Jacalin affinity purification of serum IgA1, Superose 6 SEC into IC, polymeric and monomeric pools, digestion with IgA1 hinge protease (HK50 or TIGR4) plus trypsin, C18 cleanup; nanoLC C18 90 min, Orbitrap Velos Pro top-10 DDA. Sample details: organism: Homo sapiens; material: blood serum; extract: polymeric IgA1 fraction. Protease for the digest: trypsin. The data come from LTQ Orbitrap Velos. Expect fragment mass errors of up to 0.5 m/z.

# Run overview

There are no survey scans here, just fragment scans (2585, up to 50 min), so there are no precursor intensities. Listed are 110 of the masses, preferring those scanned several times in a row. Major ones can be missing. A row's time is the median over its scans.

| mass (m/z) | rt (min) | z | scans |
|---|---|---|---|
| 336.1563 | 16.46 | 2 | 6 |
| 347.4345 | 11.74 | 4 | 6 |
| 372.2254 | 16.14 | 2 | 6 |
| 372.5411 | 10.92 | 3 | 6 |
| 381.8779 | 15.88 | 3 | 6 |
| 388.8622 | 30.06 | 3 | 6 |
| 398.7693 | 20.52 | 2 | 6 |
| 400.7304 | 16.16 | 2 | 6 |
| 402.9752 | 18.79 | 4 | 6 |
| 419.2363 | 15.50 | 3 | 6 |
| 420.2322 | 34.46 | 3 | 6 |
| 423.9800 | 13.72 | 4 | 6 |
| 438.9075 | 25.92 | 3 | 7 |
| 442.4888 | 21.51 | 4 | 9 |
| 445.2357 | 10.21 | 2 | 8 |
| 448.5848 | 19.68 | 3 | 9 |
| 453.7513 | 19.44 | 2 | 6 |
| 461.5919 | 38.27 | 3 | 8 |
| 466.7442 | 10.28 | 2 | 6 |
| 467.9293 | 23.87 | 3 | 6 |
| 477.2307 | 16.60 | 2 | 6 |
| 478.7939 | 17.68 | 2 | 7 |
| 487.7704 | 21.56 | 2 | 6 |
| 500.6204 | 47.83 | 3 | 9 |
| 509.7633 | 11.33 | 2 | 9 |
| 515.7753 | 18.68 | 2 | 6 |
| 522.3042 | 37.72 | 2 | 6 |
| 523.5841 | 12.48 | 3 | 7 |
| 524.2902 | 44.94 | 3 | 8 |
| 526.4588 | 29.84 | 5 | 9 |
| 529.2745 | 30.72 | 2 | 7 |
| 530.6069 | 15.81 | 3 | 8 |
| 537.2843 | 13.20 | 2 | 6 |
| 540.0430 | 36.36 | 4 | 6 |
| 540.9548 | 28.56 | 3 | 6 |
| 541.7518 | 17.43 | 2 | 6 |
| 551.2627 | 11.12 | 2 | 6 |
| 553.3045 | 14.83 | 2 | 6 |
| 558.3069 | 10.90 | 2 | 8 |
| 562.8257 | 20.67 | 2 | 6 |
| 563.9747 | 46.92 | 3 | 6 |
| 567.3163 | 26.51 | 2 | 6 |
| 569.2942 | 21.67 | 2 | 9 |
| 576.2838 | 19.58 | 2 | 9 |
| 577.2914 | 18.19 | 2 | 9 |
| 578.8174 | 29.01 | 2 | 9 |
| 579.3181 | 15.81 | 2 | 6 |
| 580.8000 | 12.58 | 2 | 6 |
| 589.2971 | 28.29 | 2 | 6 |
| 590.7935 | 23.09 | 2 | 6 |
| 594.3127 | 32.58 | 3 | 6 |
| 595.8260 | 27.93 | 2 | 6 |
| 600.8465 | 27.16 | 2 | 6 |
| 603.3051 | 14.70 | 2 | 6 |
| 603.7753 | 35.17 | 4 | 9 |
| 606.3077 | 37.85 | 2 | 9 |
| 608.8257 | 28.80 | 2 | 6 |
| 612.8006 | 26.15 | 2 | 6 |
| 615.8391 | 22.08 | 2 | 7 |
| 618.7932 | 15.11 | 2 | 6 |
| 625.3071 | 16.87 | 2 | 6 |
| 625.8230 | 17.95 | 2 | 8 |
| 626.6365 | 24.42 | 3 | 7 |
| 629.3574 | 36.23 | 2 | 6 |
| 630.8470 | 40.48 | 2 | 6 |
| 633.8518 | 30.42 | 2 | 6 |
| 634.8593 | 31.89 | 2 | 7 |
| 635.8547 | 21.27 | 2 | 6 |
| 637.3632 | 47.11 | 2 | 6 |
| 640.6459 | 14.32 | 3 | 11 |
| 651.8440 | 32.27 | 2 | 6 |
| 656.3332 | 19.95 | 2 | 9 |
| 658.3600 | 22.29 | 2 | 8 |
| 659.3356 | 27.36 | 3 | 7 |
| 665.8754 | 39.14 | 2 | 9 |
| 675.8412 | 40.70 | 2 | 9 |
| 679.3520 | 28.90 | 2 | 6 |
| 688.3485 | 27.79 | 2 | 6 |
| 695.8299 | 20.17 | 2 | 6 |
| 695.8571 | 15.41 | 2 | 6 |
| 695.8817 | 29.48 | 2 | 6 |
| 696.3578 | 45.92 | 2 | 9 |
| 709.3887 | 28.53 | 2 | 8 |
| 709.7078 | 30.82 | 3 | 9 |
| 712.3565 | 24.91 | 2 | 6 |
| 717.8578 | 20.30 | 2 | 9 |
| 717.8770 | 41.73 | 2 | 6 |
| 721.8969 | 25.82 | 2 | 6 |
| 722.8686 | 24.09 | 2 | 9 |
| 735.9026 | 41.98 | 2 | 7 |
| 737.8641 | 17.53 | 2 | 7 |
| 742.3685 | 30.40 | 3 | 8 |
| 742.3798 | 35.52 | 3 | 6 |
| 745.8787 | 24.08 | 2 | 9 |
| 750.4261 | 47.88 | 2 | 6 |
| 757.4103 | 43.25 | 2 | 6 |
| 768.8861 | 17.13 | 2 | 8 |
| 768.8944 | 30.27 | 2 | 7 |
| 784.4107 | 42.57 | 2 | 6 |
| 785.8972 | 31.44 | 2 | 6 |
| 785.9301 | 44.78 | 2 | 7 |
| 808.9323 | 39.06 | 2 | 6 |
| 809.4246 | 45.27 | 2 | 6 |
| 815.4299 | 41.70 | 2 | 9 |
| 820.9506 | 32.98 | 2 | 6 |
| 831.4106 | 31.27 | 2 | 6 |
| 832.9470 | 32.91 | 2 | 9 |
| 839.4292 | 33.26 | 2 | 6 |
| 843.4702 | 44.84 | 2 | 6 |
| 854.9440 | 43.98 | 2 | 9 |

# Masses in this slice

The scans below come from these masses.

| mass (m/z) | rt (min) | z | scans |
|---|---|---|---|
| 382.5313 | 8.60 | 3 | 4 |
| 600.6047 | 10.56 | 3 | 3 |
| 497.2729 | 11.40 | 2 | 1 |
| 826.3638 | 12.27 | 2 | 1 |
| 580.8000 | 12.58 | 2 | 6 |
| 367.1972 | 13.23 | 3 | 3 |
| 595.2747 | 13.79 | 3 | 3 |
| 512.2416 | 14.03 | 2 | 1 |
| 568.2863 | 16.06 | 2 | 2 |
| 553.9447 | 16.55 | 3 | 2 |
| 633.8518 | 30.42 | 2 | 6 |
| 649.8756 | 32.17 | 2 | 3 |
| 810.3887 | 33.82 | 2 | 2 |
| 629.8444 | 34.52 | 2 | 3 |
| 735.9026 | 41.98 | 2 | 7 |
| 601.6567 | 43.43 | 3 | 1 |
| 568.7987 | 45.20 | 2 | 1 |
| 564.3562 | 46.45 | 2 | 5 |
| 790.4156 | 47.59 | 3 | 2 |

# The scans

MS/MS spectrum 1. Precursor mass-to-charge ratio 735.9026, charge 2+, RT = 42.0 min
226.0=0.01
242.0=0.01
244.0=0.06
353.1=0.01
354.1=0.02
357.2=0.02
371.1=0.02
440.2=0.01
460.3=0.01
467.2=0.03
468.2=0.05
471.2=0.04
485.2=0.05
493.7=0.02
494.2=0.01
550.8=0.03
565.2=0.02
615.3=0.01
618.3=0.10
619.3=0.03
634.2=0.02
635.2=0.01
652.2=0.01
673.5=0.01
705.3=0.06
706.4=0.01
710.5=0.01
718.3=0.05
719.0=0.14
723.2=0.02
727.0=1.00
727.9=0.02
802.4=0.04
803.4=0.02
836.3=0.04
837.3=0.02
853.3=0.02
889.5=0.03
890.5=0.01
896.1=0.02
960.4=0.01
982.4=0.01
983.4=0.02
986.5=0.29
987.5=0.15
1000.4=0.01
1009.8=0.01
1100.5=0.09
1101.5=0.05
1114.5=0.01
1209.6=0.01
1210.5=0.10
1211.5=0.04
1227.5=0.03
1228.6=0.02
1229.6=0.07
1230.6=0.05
ID: QLENPSALFNLPK
Reliability: 0.99
Assigned peaks:
  244.0 y2
  357.2 y3
  371.1 b3
  467.2 b4-H2O
  468.2 b4-NH3
  471.2 y4
  485.2 b4
  550.8 y10 2+
  618.3 y5
  619.3 y5 isotope
  723.2 b7-NH3
  727.0 precursor-H2O 2+
  802.4 y7
  803.4 y7 isotope
  836.3 b8-NH3
  837.3 b8-NH3 isotope
  853.3 b8
  889.5 y8
  890.5 y8 isotope
  986.5 y9
  987.5 y9 isotope
  1000.4 b9
  1100.5 y10
  1101.5 y10 isotope
  1114.5 b10
  1210.5 b11-NH3
  1227.5 b11
  1228.6 b11 isotope
  1229.6 y11
  1230.6 y11 isotope

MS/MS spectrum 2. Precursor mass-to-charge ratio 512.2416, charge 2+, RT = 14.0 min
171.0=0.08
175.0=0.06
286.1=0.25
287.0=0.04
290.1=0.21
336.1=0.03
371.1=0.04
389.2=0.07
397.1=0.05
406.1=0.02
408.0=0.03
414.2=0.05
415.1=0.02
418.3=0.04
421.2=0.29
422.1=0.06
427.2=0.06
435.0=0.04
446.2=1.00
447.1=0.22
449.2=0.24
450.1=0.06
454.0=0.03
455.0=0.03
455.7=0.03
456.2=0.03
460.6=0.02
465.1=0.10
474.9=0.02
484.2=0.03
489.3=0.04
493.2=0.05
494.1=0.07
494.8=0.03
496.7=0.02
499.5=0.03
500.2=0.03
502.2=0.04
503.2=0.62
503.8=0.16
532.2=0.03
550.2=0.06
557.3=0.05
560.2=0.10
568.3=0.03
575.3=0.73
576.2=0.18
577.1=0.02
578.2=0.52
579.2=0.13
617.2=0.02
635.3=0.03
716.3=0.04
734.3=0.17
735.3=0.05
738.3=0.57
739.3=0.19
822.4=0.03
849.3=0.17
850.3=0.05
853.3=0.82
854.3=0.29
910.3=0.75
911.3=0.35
ID: IGDYEGVDR
Reliability: 0.99
Assigned peaks:
  171.0 b2
  175.0 y1
  286.1 b3
  290.1 y2
  371.1 y3-H2O
  389.2 y3
  421.2 a4
  427.2 y7 2+
  446.2 y4
  447.1 y4 isotope
  449.2 b4
  450.1 b4 isotope
  455.7 y8 2+
  503.2 precursor-H2O 2+
  550.2 a5
  557.3 y5-H2O
  560.2 b5-H2O
  575.3 y5
  576.2 y5 isotope
  578.2 b5
  579.2 b5 isotope
  617.2 b6-H2O
  635.3 b6
  716.3 b7-H2O
  734.3 b7
  735.3 b7 isotope
  738.3 y6
  739.3 y6 isotope
  849.3 b8
  850.3 b8 isotope
  853.3 y7
  854.3 y7 isotope
  910.3 y8
  911.3 y8 isotope

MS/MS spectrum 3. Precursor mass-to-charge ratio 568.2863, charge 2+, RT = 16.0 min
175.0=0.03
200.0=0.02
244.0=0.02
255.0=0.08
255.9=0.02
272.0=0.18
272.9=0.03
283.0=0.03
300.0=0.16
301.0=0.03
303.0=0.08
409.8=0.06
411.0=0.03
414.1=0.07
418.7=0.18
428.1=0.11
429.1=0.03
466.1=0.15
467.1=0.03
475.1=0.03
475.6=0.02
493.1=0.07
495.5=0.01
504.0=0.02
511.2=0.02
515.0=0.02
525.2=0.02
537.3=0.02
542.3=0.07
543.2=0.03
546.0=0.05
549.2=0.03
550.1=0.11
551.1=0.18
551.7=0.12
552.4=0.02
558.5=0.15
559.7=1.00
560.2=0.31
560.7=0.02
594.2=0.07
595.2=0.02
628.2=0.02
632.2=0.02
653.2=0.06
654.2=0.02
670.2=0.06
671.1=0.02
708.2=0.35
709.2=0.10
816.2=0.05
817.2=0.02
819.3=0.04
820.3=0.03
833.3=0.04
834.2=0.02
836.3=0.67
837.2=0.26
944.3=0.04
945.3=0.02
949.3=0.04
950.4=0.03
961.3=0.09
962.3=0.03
ID: WLQNQYQR
Reliability: 0.99
Assigned peaks:
  175.0 y1
  272.0 a2
  300.0 b2
  303.0 y2
  418.7 y6 2+
  428.1 b3
  429.1 b3 isotope
  466.1 y3
  467.1 y3 isotope
  475.1 y7 2+
  525.2 b4-NH3
  542.3 b4
  560.2 precursor-NH3 2+
  594.2 y4
  595.2 y4 isotope
  653.2 b5-NH3
  654.2 b5-NH3 isotope
  670.2 b5
  671.1 b5 isotope
  708.2 y5
  709.2 y5 isotope
  816.2 b6-NH3
  817.2 b6-NH3 isotope
  819.3 y6-NH3
  820.3 y6-NH3 isotope
  833.3 b6
  834.2 b6 isotope
  836.3 y6
  837.2 y6 isotope
  944.3 b7-NH3
  945.3 b7-NH3 isotope
  949.3 y7
  950.4 y7 isotope
  961.3 b7
  962.3 b7 isotope

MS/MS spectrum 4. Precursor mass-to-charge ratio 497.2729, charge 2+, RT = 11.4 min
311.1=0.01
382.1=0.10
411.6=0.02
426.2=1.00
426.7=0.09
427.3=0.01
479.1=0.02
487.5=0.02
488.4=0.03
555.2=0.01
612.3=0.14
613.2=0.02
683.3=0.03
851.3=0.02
ID: AAPAAPAEPAK
Reliability: 0.90
Assigned peaks:
  311.1 b4
  382.1 b5
  426.2 y9 2+
  479.1 b6
  488.4 precursor-H2O 2+
  612.3 y6
  613.2 y6 isotope
  683.3 y7
  851.3 y9

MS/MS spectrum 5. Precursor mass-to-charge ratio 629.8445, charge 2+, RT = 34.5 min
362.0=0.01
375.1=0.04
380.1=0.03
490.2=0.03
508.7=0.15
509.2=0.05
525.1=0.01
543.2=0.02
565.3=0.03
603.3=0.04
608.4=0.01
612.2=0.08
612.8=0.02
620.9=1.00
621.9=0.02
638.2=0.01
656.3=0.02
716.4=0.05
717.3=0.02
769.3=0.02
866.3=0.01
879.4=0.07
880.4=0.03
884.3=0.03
ID: ELHYLLDLSR
Reliability: 0.99
Assigned peaks:
  375.1 y3
  380.1 b3
  490.2 y4
  508.7 y8 2+
  543.2 b4
  565.3 y9 2+
  603.3 y5
  620.9 precursor-H2O 2+
  638.2 b5-H2O
  656.3 b5
  716.4 y6
  717.3 y6 isotope
  769.3 b6
  879.4 y7
  880.4 y7 isotope
  884.3 b7

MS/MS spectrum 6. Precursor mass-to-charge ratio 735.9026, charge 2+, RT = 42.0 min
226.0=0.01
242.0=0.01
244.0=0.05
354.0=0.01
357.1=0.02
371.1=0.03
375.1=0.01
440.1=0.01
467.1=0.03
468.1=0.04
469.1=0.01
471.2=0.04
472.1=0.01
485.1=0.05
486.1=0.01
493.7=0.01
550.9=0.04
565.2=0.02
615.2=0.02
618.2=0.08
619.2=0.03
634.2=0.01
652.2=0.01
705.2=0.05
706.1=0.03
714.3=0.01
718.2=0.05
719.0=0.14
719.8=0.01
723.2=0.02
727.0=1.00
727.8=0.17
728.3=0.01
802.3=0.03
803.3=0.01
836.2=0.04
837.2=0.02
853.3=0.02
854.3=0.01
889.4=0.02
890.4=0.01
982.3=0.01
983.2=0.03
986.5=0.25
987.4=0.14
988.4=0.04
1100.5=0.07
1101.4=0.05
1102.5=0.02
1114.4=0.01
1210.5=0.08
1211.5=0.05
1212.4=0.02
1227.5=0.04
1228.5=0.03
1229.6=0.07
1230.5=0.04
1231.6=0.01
Same precursor as scan 1 and at about the same time. The peaks in common include that scan's y4, y5, y7, y8, y9, y10, y10 2+ and y11.
ID: QLENPSALFNLPK
Reliability: 0.99
Assigned peaks:
  244.0 y2
  357.1 y3
  371.1 b3
  467.1 b4-H2O
  468.1 b4-NH3
  469.1 b4-NH3 isotope
  471.2 y4
  472.1 y4 isotope
  485.1 b4
  486.1 b4 isotope
  550.9 y10 2+
  618.2 y5
  619.2 y5 isotope
  723.2 b7-NH3
  727.0 precursor-H2O 2+
  802.3 y7
  803.3 y7 isotope
  836.2 b8-NH3
  837.2 b8-NH3 isotope
  853.3 b8
  854.3 b8 isotope
  889.4 y8
  890.4 y8 isotope
  986.5 y9
  987.4 y9 isotope
  1100.5 y10
  1101.4 y10 isotope
  1114.4 b10
  1210.5 b11-NH3
  1227.5 b11
  1228.5 b11 isotope
  1229.6 y11
  1230.5 y11 isotope

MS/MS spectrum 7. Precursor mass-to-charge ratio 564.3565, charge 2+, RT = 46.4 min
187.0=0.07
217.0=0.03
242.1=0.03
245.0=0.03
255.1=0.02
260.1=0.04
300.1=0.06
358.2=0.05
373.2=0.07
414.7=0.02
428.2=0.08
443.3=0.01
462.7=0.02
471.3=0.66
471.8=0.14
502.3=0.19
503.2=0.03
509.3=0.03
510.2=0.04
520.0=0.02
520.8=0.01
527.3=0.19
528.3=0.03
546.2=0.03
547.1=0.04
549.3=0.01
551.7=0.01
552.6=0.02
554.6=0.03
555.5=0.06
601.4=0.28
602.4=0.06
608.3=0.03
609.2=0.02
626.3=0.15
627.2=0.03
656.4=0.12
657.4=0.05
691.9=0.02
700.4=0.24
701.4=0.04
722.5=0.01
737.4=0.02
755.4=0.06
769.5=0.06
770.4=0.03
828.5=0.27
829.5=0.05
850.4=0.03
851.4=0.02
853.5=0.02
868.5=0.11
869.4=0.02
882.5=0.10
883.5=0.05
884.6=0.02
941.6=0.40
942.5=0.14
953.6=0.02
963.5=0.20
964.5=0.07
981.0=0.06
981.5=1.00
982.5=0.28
ID: SVLQVVELIK
Reliability: 0.99
Assigned peaks:
  187.0 b2
  242.1 y2-H2O
  260.1 y2
  300.1 b3
  373.2 y3
  428.2 b4
  471.3 y8 2+
  502.3 y4
  503.2 y4 isotope
  509.3 b5-H2O
  510.2 b5-NH3
  527.3 b5
  528.3 b5 isotope
  555.5 precursor-H2O 2+
  601.4 y5
  602.4 y5 isotope
  608.3 b6-H2O
  626.3 b6
  627.2 b6 isotope
  700.4 y6
  701.4 y6 isotope
  755.4 b7
  828.5 y7
  829.5 y7 isotope
  850.4 b8-H2O
  868.5 b8
  869.4 b8 isotope
  941.6 y8
  942.5 y8 isotope
  963.5 b9-H2O
  981.5 b9
  982.5 b9 isotope

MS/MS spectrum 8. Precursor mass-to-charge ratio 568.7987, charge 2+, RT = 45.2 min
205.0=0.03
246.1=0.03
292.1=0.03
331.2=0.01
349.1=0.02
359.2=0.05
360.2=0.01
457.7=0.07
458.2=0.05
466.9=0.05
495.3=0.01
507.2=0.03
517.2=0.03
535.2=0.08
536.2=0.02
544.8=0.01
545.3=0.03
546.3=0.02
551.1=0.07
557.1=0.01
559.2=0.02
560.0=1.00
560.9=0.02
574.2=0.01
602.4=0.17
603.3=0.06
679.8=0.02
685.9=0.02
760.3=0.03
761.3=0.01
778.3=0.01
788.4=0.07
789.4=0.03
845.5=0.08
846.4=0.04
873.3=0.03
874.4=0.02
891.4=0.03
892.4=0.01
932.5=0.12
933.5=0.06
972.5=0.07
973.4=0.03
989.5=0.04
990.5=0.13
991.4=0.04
ID: FGSGWGWLVK
Reliability: 0.99
Assigned peaks:
  205.0 b2
  246.1 y2
  292.1 b3
  331.2 b4-H2O
  349.1 b4
  359.2 y3
  360.2 y3 isotope
  466.9 y8 2+
  507.2 a5
  517.2 b5-H2O
  535.2 b5
  536.2 b5 isotope
  545.3 y4
  560.0 precursor-H2O 2+
  574.2 b6-H2O
  602.4 y5
  603.3 y5 isotope
  760.3 b7-H2O
  761.3 b7-H2O isotope
  778.3 b7
  788.4 y6
  789.4 y6 isotope
  845.5 y7
  846.4 y7 isotope
  873.3 b8-H2O
  891.4 b8
  892.4 b8 isotope
  932.5 y8
  933.5 y8 isotope
  989.5 y9
  990.5 b9
  991.4 b9 isotope

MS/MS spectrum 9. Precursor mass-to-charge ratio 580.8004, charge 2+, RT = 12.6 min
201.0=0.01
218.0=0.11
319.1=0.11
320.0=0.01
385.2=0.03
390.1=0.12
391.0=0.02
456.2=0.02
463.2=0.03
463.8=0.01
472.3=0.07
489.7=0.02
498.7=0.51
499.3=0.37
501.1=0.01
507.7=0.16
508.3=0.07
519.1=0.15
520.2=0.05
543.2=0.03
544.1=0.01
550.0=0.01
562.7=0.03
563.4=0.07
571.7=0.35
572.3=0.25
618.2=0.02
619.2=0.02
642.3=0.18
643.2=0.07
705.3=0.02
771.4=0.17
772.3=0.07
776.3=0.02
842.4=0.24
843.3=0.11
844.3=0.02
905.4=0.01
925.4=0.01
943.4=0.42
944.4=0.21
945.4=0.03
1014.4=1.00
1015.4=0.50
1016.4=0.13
ID: RVEASVEATAQ
Reliability: 0.99
Assigned peaks:
  218.0 y2
  319.1 y3
  385.2 b3
  390.1 y4
  391.0 y4 isotope
  456.2 b4
  472.3 b9 2+
  507.7 b10 2+
  519.1 y5
  520.2 y5 isotope
  543.2 b5
  544.1 b5 isotope
  571.7 precursor-H2O 2+
  618.2 y6
  642.3 b6
  643.2 b6 isotope
  771.4 b7
  772.3 b7 isotope
  776.3 y8
  842.4 b8
  843.3 b8 isotope
  925.4 b9-H2O
  943.4 b9
  944.4 b9 isotope
  1014.4 b10
  1015.4 b10 isotope

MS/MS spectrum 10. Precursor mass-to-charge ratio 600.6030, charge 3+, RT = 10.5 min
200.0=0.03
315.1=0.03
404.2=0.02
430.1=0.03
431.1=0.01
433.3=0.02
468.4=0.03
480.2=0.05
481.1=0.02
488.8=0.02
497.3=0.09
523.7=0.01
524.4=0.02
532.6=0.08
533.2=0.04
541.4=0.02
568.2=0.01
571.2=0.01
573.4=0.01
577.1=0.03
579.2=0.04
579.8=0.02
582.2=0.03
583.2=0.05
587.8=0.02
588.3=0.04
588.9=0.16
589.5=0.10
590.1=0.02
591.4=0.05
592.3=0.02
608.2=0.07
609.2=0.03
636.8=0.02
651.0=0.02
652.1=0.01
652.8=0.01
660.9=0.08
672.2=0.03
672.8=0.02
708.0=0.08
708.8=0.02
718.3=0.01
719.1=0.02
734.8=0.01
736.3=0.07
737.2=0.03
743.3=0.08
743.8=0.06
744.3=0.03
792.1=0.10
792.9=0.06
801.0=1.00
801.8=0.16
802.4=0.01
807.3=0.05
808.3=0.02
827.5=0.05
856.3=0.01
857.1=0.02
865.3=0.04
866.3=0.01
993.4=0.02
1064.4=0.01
ID: AQDAAAHAEQAQQDM(+15.99)AK
Reliability: 0.99
Assigned peaks:
  200.0 b2
  315.1 b3
  433.3 b9 2+
  480.2 y4
  481.1 y4 isotope
  497.3 b10 2+
  608.2 y5
  609.2 y5 isotope
  636.8 y11 2+
  660.9 b13 2+
  672.2 y12 2+
  708.0 y13 2+
  743.3 y14 2+
  801.0 y15 2+
  807.3 y7
  808.3 y7 isotope
  827.5 b16 2+
  865.3 b9
  866.3 b9 isotope
  993.4 b10

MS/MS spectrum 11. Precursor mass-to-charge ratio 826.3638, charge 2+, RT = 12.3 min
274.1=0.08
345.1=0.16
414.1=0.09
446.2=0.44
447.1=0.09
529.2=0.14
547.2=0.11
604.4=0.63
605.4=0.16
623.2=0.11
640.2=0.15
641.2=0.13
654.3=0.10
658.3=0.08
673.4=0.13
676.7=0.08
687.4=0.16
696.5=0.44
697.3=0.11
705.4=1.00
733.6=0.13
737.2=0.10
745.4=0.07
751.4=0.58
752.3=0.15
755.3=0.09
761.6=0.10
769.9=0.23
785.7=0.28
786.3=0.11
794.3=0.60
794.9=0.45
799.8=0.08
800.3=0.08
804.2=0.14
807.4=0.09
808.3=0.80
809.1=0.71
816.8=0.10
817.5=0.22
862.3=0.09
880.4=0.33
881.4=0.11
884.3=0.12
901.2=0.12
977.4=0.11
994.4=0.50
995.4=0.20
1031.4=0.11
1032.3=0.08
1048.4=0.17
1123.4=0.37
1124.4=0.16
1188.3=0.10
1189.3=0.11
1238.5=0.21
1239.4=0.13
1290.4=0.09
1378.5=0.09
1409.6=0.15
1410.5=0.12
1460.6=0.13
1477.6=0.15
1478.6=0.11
ID: LEGNDENEM(+15.99)GTTAVR
Reliability: 0.99
Assigned peaks:
  274.1 y2
  345.1 y3
  414.1 b4
  446.2 y4
  447.1 y4 isotope
  529.2 b5 or y5-H2O
  547.2 y5
  604.4 y6
  605.4 y6 isotope
  640.2 b6-H2O
  658.3 b6
  676.7 y12 2+
  705.4 y13 2+
  751.4 y7
  752.3 y7 isotope
  755.3 b7-NH3
  769.9 y14 2+
  817.5 precursor-H2O 2+
  862.3 y8-H2O
  880.4 y8
  881.4 y8 isotope
  884.3 b8-NH3
  901.2 b8
  977.4 y9-NH3
  994.4 y9
  995.4 y9 isotope
  1031.4 b9-NH3
  1032.3 b9-NH3 isotope
  1048.4 b9
  1123.4 y10
  1124.4 y10 isotope
  1238.5 y11
  1239.4 y11 isotope
  1290.4 b12-NH3
  1378.5 b13
  1409.6 y13
  1410.5 y13 isotope
  1460.6 b14-NH3
  1477.6 b14
  1478.6 b14 isotope

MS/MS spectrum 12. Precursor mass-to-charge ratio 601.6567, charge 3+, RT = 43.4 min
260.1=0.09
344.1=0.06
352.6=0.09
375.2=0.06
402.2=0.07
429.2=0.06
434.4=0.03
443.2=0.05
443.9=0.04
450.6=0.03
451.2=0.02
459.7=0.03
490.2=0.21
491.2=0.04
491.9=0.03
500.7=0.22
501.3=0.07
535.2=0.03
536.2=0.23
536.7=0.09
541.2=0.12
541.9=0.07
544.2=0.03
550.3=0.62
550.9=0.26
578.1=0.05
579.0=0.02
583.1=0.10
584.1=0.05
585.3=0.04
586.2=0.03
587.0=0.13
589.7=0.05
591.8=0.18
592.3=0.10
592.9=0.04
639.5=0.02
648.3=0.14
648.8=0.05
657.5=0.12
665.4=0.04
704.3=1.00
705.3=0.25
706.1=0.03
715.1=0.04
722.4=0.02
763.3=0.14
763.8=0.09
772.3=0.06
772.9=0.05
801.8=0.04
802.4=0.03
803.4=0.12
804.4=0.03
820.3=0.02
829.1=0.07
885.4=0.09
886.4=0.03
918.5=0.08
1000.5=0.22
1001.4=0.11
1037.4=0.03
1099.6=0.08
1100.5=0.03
ID: SLLHLTGYDVTIDDLK
Reliability: 0.99
Assigned peaks:
  260.1 y2
  352.6 y6 2+ or b7-H2O 2+
  375.2 y3
  443.2 b8 2+
  451.2 b4
  459.7 y8 2+
  490.2 y4
  491.2 y4 isotope
  500.7 b9 2+
  541.2 y9 2+ or b10-H2O 2+
  550.3 b10 2+
  591.8 b11-H2O 2+
  648.3 b12-H2O 2+
  657.5 b12 2+
  665.4 b6
  704.3 y6
  705.3 y6 isotope
  722.4 b7
  763.3 b14-H2O 2+
  772.3 b14 2+
  801.8 y14 2+
  803.4 y7
  804.4 y7 isotope
  829.1 b15 2+
  885.4 b8
  886.4 b8 isotope
  918.5 y8
  1000.5 b9
  1001.4 b9 isotope
  1099.6 b10
  1100.5 b10 isotope

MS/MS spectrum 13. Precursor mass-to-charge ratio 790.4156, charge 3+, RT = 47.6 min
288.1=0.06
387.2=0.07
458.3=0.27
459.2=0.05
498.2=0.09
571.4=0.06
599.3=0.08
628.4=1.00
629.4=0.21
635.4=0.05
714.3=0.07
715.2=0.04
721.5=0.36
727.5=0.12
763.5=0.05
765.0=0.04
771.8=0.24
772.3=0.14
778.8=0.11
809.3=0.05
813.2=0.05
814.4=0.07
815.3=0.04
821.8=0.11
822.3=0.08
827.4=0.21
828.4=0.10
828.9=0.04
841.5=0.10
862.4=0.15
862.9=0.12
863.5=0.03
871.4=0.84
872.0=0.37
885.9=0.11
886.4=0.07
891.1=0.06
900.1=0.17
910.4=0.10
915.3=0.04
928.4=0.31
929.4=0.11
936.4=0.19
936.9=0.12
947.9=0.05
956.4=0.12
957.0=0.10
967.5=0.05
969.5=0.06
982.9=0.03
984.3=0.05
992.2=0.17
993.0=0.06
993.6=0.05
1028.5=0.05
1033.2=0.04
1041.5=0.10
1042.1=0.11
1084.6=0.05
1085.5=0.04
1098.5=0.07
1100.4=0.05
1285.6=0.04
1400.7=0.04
ID: ALEALTDLTGDNADQNVGIAVLR
Reliability: 0.99
Assigned peaks:
  288.1 y2
  387.2 y3
  458.3 y4
  459.2 y4 isotope
  498.2 b5
  571.4 y5
  599.3 b6
  628.4 y6
  629.4 y6 isotope
  635.4 y12 2+
  714.3 b7
  715.2 b7 isotope
  721.5 y14 2+
  727.5 y7
  765.0 b15 2+
  771.8 y15 2+
  821.8 b16 2+
  827.4 b8
  828.9 y16 2+
  841.5 y8
  862.4 b17-H2O 2+
  871.4 b17 2+
  885.9 y17 2+
  891.1 b18-H2O 2+
  900.1 b18 2+
  910.4 b9-H2O
  928.4 b9
  929.4 b9 isotope
  936.4 y18 2+
  956.4 b19 2+
  967.5 b10-H2O
  969.5 y9
  982.9 b20-H2O 2+
  992.2 b20 2+
  1028.5 y20 2+
  1041.5 b21 2+
  1084.6 y10
  1085.5 y10 isotope
  1100.4 b11
  1285.6 b13
  1400.7 b14

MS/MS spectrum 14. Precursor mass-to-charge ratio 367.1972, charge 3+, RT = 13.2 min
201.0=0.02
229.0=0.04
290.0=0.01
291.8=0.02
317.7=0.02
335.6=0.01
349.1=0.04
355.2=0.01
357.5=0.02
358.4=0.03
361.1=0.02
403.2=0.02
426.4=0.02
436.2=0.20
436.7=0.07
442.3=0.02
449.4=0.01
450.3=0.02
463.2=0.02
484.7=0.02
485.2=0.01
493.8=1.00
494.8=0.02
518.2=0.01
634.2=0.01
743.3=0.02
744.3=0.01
ID: IDKPGADLDR
Reliability: 0.99
Assigned peaks:
  229.0 b2
  291.8 b6 2+
  349.1 b7 2+
  436.7 y8 2+
  463.2 b9 2+
  493.8 y9 2+
  743.3 y7

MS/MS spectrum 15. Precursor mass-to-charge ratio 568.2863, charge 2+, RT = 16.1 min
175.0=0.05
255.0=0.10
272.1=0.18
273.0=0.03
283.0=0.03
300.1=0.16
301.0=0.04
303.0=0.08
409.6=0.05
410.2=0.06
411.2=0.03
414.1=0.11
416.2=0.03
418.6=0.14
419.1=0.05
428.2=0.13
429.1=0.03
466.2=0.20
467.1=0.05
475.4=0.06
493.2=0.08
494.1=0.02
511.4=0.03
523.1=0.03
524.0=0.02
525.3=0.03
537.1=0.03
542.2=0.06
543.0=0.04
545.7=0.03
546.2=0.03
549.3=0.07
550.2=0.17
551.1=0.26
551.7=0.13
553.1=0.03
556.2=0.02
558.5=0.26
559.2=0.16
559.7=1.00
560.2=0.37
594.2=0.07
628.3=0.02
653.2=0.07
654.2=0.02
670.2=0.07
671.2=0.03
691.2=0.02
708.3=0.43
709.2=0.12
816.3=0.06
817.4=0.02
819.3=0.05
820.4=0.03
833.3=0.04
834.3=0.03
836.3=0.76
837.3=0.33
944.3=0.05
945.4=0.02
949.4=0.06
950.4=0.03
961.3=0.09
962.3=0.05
Same precursor as scan 3 and at about the same time. Recurring here: that scan's y1, y2, y3, y4, y5, y6, y6 2+ and y7.
ID: WLQNQYQR
Reliability: 0.99
Assigned peaks:
  175.0 y1
  272.1 a2
  300.1 b2
  303.0 y2
  418.6 y6 2+
  428.2 b3
  429.1 b3 isotope
  466.2 y3
  467.1 y3 isotope
  525.3 b4-NH3
  542.2 b4
  559.2 precursor-H2O 2+
  560.2 precursor-NH3 2+
  594.2 y4
  653.2 b5-NH3
  654.2 b5-NH3 isotope
  670.2 b5
  671.2 b5 isotope
  691.2 y5-NH3
  708.3 y5
  709.2 y5 isotope
  816.3 b6-NH3
  817.4 b6-NH3 isotope
  819.3 y6-NH3
  820.4 y6-NH3 isotope
  833.3 b6
  836.3 y6
  837.3 y6 isotope
  944.3 b7-NH3
  945.4 b7-NH3 isotope
  949.4 y7
  950.4 y7 isotope
  961.3 b7
  962.3 b7 isotope

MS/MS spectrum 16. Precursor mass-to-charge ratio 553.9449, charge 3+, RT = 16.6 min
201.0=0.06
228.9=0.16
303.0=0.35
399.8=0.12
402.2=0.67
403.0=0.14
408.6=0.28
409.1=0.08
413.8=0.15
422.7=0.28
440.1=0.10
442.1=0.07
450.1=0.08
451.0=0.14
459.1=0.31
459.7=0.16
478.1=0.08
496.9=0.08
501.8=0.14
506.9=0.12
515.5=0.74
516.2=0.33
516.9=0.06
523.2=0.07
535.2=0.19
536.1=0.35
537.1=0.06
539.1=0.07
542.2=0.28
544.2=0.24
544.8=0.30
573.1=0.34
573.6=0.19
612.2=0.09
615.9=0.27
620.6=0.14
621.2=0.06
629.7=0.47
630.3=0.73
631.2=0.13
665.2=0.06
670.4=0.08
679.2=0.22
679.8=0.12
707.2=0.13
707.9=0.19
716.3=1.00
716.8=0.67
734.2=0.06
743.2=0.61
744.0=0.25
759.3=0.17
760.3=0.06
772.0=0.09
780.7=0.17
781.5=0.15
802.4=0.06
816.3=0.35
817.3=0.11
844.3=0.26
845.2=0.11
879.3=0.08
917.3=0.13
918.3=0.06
ID: VEGKDDVTGEDLVQR
Reliability: 0.99
Assigned peaks:
  201.0 a2
  228.9 b2
  303.0 y2
  399.8 y7-H2O 2+
  402.2 y3
  403.0 y3 isotope
  408.6 y7 2+
  413.8 b8-H2O 2+
  422.7 b8 2+
  442.1 b9-H2O 2+
  450.1 y8-H2O 2+
  459.7 y8 2+
  516.2 b10 2+
  573.1 b11 2+
  612.2 y5-H2O
  629.7 b12 2+
  630.3 y5
  631.2 y5 isotope
  670.4 b13-H2O 2+
  716.3 y13 2+
  743.2 b7 or b14 2+
  759.3 y6
  760.3 y6 isotope
  780.7 y14 2+
  816.3 y7
  817.3 y7 isotope
  844.3 b8
  845.2 b8 isotope
  917.3 y8
  918.3 y8 isotope

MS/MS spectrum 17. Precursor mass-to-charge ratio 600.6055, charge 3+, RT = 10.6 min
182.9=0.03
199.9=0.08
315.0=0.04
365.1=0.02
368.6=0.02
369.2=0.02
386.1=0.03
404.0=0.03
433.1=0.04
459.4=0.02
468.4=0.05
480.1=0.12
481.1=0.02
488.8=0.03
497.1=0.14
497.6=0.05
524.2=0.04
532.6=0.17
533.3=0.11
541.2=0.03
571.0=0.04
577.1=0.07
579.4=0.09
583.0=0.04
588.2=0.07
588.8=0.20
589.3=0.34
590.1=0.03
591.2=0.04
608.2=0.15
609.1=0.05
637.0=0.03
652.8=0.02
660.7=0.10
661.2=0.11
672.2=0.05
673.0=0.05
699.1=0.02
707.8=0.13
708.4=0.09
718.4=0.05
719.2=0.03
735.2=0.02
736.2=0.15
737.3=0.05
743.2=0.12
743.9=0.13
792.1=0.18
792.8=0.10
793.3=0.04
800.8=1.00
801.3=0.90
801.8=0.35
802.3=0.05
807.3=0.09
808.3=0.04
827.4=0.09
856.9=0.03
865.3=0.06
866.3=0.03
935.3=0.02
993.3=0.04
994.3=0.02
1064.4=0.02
Same precursor as scan 10 and at about the same time. Recurring here: that scan's b16 2+, y4, y5, y7, y12 2+, y13 2+, y14 2+ and y15 2+.
ID: AQDAAAHAEQAQQDM(+15.99)AK
Reliability: 0.99
Assigned peaks:
  199.9 b2
  315.0 b3
  365.1 y3
  386.1 b4
  433.1 b9 2+
  480.1 y4
  481.1 y4 isotope
  497.1 b10 2+
  532.6 y9 2+ or b11 2+
  591.2 y5-NH3
  608.2 y5
  609.1 y5 isotope
  661.2 b13 2+
  672.2 y12 2+
  707.8 y13 2+
  736.2 y6 or b8
  743.2 y14 2+
  792.1 b15 2+ or y15-H2O 2+
  800.8 y15 2+
  807.3 y7
  808.3 y7 isotope
  827.4 b16 2+
  865.3 b9
  866.3 b9 isotope
  935.3 y8
  993.3 b10
  994.3 b10 isotope

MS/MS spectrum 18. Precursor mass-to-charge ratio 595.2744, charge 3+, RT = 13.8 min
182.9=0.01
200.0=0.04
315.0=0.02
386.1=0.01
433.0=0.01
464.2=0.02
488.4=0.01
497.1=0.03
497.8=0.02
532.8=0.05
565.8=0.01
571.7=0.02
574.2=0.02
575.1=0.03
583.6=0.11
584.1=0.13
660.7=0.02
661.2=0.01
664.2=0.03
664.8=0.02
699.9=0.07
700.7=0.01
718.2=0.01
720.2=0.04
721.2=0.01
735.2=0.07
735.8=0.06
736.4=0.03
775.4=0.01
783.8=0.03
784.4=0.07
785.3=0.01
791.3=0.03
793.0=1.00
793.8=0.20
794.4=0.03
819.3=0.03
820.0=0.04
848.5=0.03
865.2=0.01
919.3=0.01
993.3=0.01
Relative to scan 10, the neutral mass is about 15.99 Da lighter. Shared peaks include that scan's b2, b10 and b10 2+. Moved by the same mass, divided by the ion's charge: scan 10's b16 2+ to 819.3, y7 to 791.3, y12 2+ to 664.2, y13 2+ to 699.9, y14 2+ to 735.2.
ID: AQDAAAHAEQAQQDMAK
Reliability: 0.99
Assigned peaks:
  200.0 b2
  497.1 b10 2+
  532.8 b11 2+
  575.1 y5-NH3
  664.2 y12 2+
  699.9 y13 2+
  720.2 y6
  721.2 y6 isotope
  735.2 y14 2+
  791.3 y7
  793.0 y15 2+
  819.3 b16 2+
  919.3 y8
  993.3 b10

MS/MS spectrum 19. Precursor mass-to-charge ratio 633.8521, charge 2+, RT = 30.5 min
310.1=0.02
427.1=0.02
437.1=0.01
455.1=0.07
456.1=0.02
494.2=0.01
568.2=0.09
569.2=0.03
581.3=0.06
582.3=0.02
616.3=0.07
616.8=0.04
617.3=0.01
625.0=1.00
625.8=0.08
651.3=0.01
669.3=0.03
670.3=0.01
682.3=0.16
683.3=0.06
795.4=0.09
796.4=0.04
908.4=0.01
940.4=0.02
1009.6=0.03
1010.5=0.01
ID: QETLLTSAIYK
Reliability: 0.99
Assigned peaks:
  310.1 y2
  455.1 b4-NH3
  456.1 b4-NH3 isotope
  494.2 y4
  568.2 b5-NH3
  569.2 b5-NH3 isotope
  581.3 y5
  582.3 y5 isotope
  625.0 precursor-H2O 2+
  669.3 b6-NH3
  670.3 b6-NH3 isotope
  682.3 y6
  683.3 y6 isotope
  795.4 y7
  796.4 y7 isotope
  940.4 b9-NH3
  1009.6 y9
  1010.5 y9 isotope

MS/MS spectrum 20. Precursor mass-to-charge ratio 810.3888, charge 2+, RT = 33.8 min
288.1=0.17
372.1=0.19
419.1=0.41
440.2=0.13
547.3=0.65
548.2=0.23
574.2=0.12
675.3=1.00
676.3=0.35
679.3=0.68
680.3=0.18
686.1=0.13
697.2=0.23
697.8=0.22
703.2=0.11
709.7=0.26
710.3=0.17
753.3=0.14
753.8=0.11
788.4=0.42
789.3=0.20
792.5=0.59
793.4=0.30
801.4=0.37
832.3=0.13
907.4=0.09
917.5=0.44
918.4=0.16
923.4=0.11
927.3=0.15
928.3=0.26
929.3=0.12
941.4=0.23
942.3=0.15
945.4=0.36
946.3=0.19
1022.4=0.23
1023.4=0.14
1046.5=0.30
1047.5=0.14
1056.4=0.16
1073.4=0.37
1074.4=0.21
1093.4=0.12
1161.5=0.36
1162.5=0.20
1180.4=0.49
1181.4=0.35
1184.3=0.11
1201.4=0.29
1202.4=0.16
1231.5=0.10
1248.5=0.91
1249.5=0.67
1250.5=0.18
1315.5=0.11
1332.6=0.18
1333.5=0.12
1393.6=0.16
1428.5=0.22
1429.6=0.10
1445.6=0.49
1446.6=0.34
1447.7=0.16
ID: NSGLSDEEIQQMIR
Reliability: 0.99
Assigned peaks:
  288.1 y2
  372.1 b4
  419.1 y3
  547.3 y4
  548.2 y4 isotope
  574.2 b6
  675.3 y5
  676.3 y5 isotope
  686.1 b7-NH3
  703.2 b7
  709.7 y12 2+
  753.3 y13 2+
  788.4 y6
  789.3 y6 isotope
  801.4 precursor-H2O 2+
  832.3 b8
  917.5 y7
  918.4 y7 isotope
  927.3 b9-H2O
  928.3 b9-NH3
  929.3 b9-NH3 isotope
  945.4 b9
  946.3 b9 isotope
  1046.5 y8
  1047.5 y8 isotope
  1056.4 b10-NH3
  1073.4 b10
  1074.4 b10 isotope
  1161.5 y9
  1162.5 y9 isotope
  1201.4 b11
  1202.4 b11 isotope
  1248.5 y10
  1249.5 y10 isotope
  1315.5 b12-NH3
  1332.6 b12
  1333.5 b12 isotope
  1428.5 b13-NH3
  1429.6 b13-NH3 isotope
  1445.6 b13
  1446.6 b13 isotope

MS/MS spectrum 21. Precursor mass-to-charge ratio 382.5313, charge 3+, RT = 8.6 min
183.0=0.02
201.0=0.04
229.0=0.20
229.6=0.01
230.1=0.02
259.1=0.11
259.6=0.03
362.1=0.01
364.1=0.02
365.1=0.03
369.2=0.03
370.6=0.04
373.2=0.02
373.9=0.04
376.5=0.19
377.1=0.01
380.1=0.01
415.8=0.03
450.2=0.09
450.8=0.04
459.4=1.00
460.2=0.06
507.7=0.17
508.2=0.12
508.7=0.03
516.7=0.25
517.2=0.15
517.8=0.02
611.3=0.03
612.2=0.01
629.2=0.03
ID: no peptide assigned

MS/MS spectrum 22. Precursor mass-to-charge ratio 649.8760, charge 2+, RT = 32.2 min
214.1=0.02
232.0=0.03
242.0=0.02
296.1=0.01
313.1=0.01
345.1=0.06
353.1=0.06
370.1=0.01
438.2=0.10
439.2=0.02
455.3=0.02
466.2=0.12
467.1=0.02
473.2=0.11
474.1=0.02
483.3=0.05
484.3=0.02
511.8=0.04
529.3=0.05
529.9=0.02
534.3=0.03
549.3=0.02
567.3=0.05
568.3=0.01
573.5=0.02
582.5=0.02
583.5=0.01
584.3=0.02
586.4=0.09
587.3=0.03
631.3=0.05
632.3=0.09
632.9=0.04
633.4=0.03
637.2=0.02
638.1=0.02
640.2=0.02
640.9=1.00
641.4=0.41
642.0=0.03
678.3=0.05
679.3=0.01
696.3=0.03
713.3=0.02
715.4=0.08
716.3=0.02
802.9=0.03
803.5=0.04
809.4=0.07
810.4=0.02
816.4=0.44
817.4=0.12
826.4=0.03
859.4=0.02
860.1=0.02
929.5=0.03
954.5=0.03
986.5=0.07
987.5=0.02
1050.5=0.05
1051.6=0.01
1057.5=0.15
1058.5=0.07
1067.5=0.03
ID: QIAGITEIQLGR
Reliability: 0.99
Assigned peaks:
  232.0 y2
  242.0 b2
  296.1 b3-NH3
  313.1 b3
  345.1 y3
  353.1 b4-NH3
  370.1 b4
  466.2 b5-NH3
  467.1 b5-NH3 isotope
  473.2 y4
  474.1 y4 isotope
  483.3 b5
  484.3 b5 isotope
  529.3 y10 2+
  567.3 b6-NH3
  584.3 b6
  586.4 y5
  587.3 y5 isotope
  640.9 precursor-H2O 2+
  696.3 b7-NH3
  713.3 b7
  715.4 y6
  716.3 y6 isotope
  809.4 b8-NH3
  810.4 b8-NH3 isotope
  816.4 y7
  817.4 y7 isotope
  826.4 b8
  929.5 y8
  954.5 b9
  986.5 y9
  987.5 y9 isotope
  1050.5 b10-NH3
  1051.6 b10-NH3 isotope
  1057.5 y10
  1058.5 y10 isotope
  1067.5 b10

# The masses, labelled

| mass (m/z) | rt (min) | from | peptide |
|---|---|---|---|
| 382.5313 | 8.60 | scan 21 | unknown |
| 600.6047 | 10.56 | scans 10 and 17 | AQDAAAHAEQAQQDM(+15.99)AK |
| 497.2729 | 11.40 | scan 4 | AAPAAPAEPAK |
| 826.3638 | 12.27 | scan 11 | LEGNDENEM(+15.99)GTTAVR |
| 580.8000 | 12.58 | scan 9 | RVEASVEATAQ |
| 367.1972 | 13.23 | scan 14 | IDKPGADLDR |
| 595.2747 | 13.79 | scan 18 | AQDAAAHAEQAQQDMAK |
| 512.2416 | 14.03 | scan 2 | IGDYEGVDR |
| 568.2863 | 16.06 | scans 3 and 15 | WLQNQYQR |
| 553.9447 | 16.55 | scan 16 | VEGKDDVTGEDLVQR |
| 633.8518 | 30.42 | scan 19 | QETLLTSAIYK |
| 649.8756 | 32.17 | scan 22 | QIAGITEIQLGR |
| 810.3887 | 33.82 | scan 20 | NSGLSDEEIQQMIR |
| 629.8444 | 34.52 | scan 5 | ELHYLLDLSR |
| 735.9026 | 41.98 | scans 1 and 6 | QLENPSALFNLPK |
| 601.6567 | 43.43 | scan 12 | SLLHLTGYDVTIDDLK |
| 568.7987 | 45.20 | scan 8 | FGSGWGWLVK |
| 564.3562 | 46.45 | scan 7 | SVLQVVELIK |
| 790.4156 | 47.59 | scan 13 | ALEALTDLTGDNADQNVGIAVLR |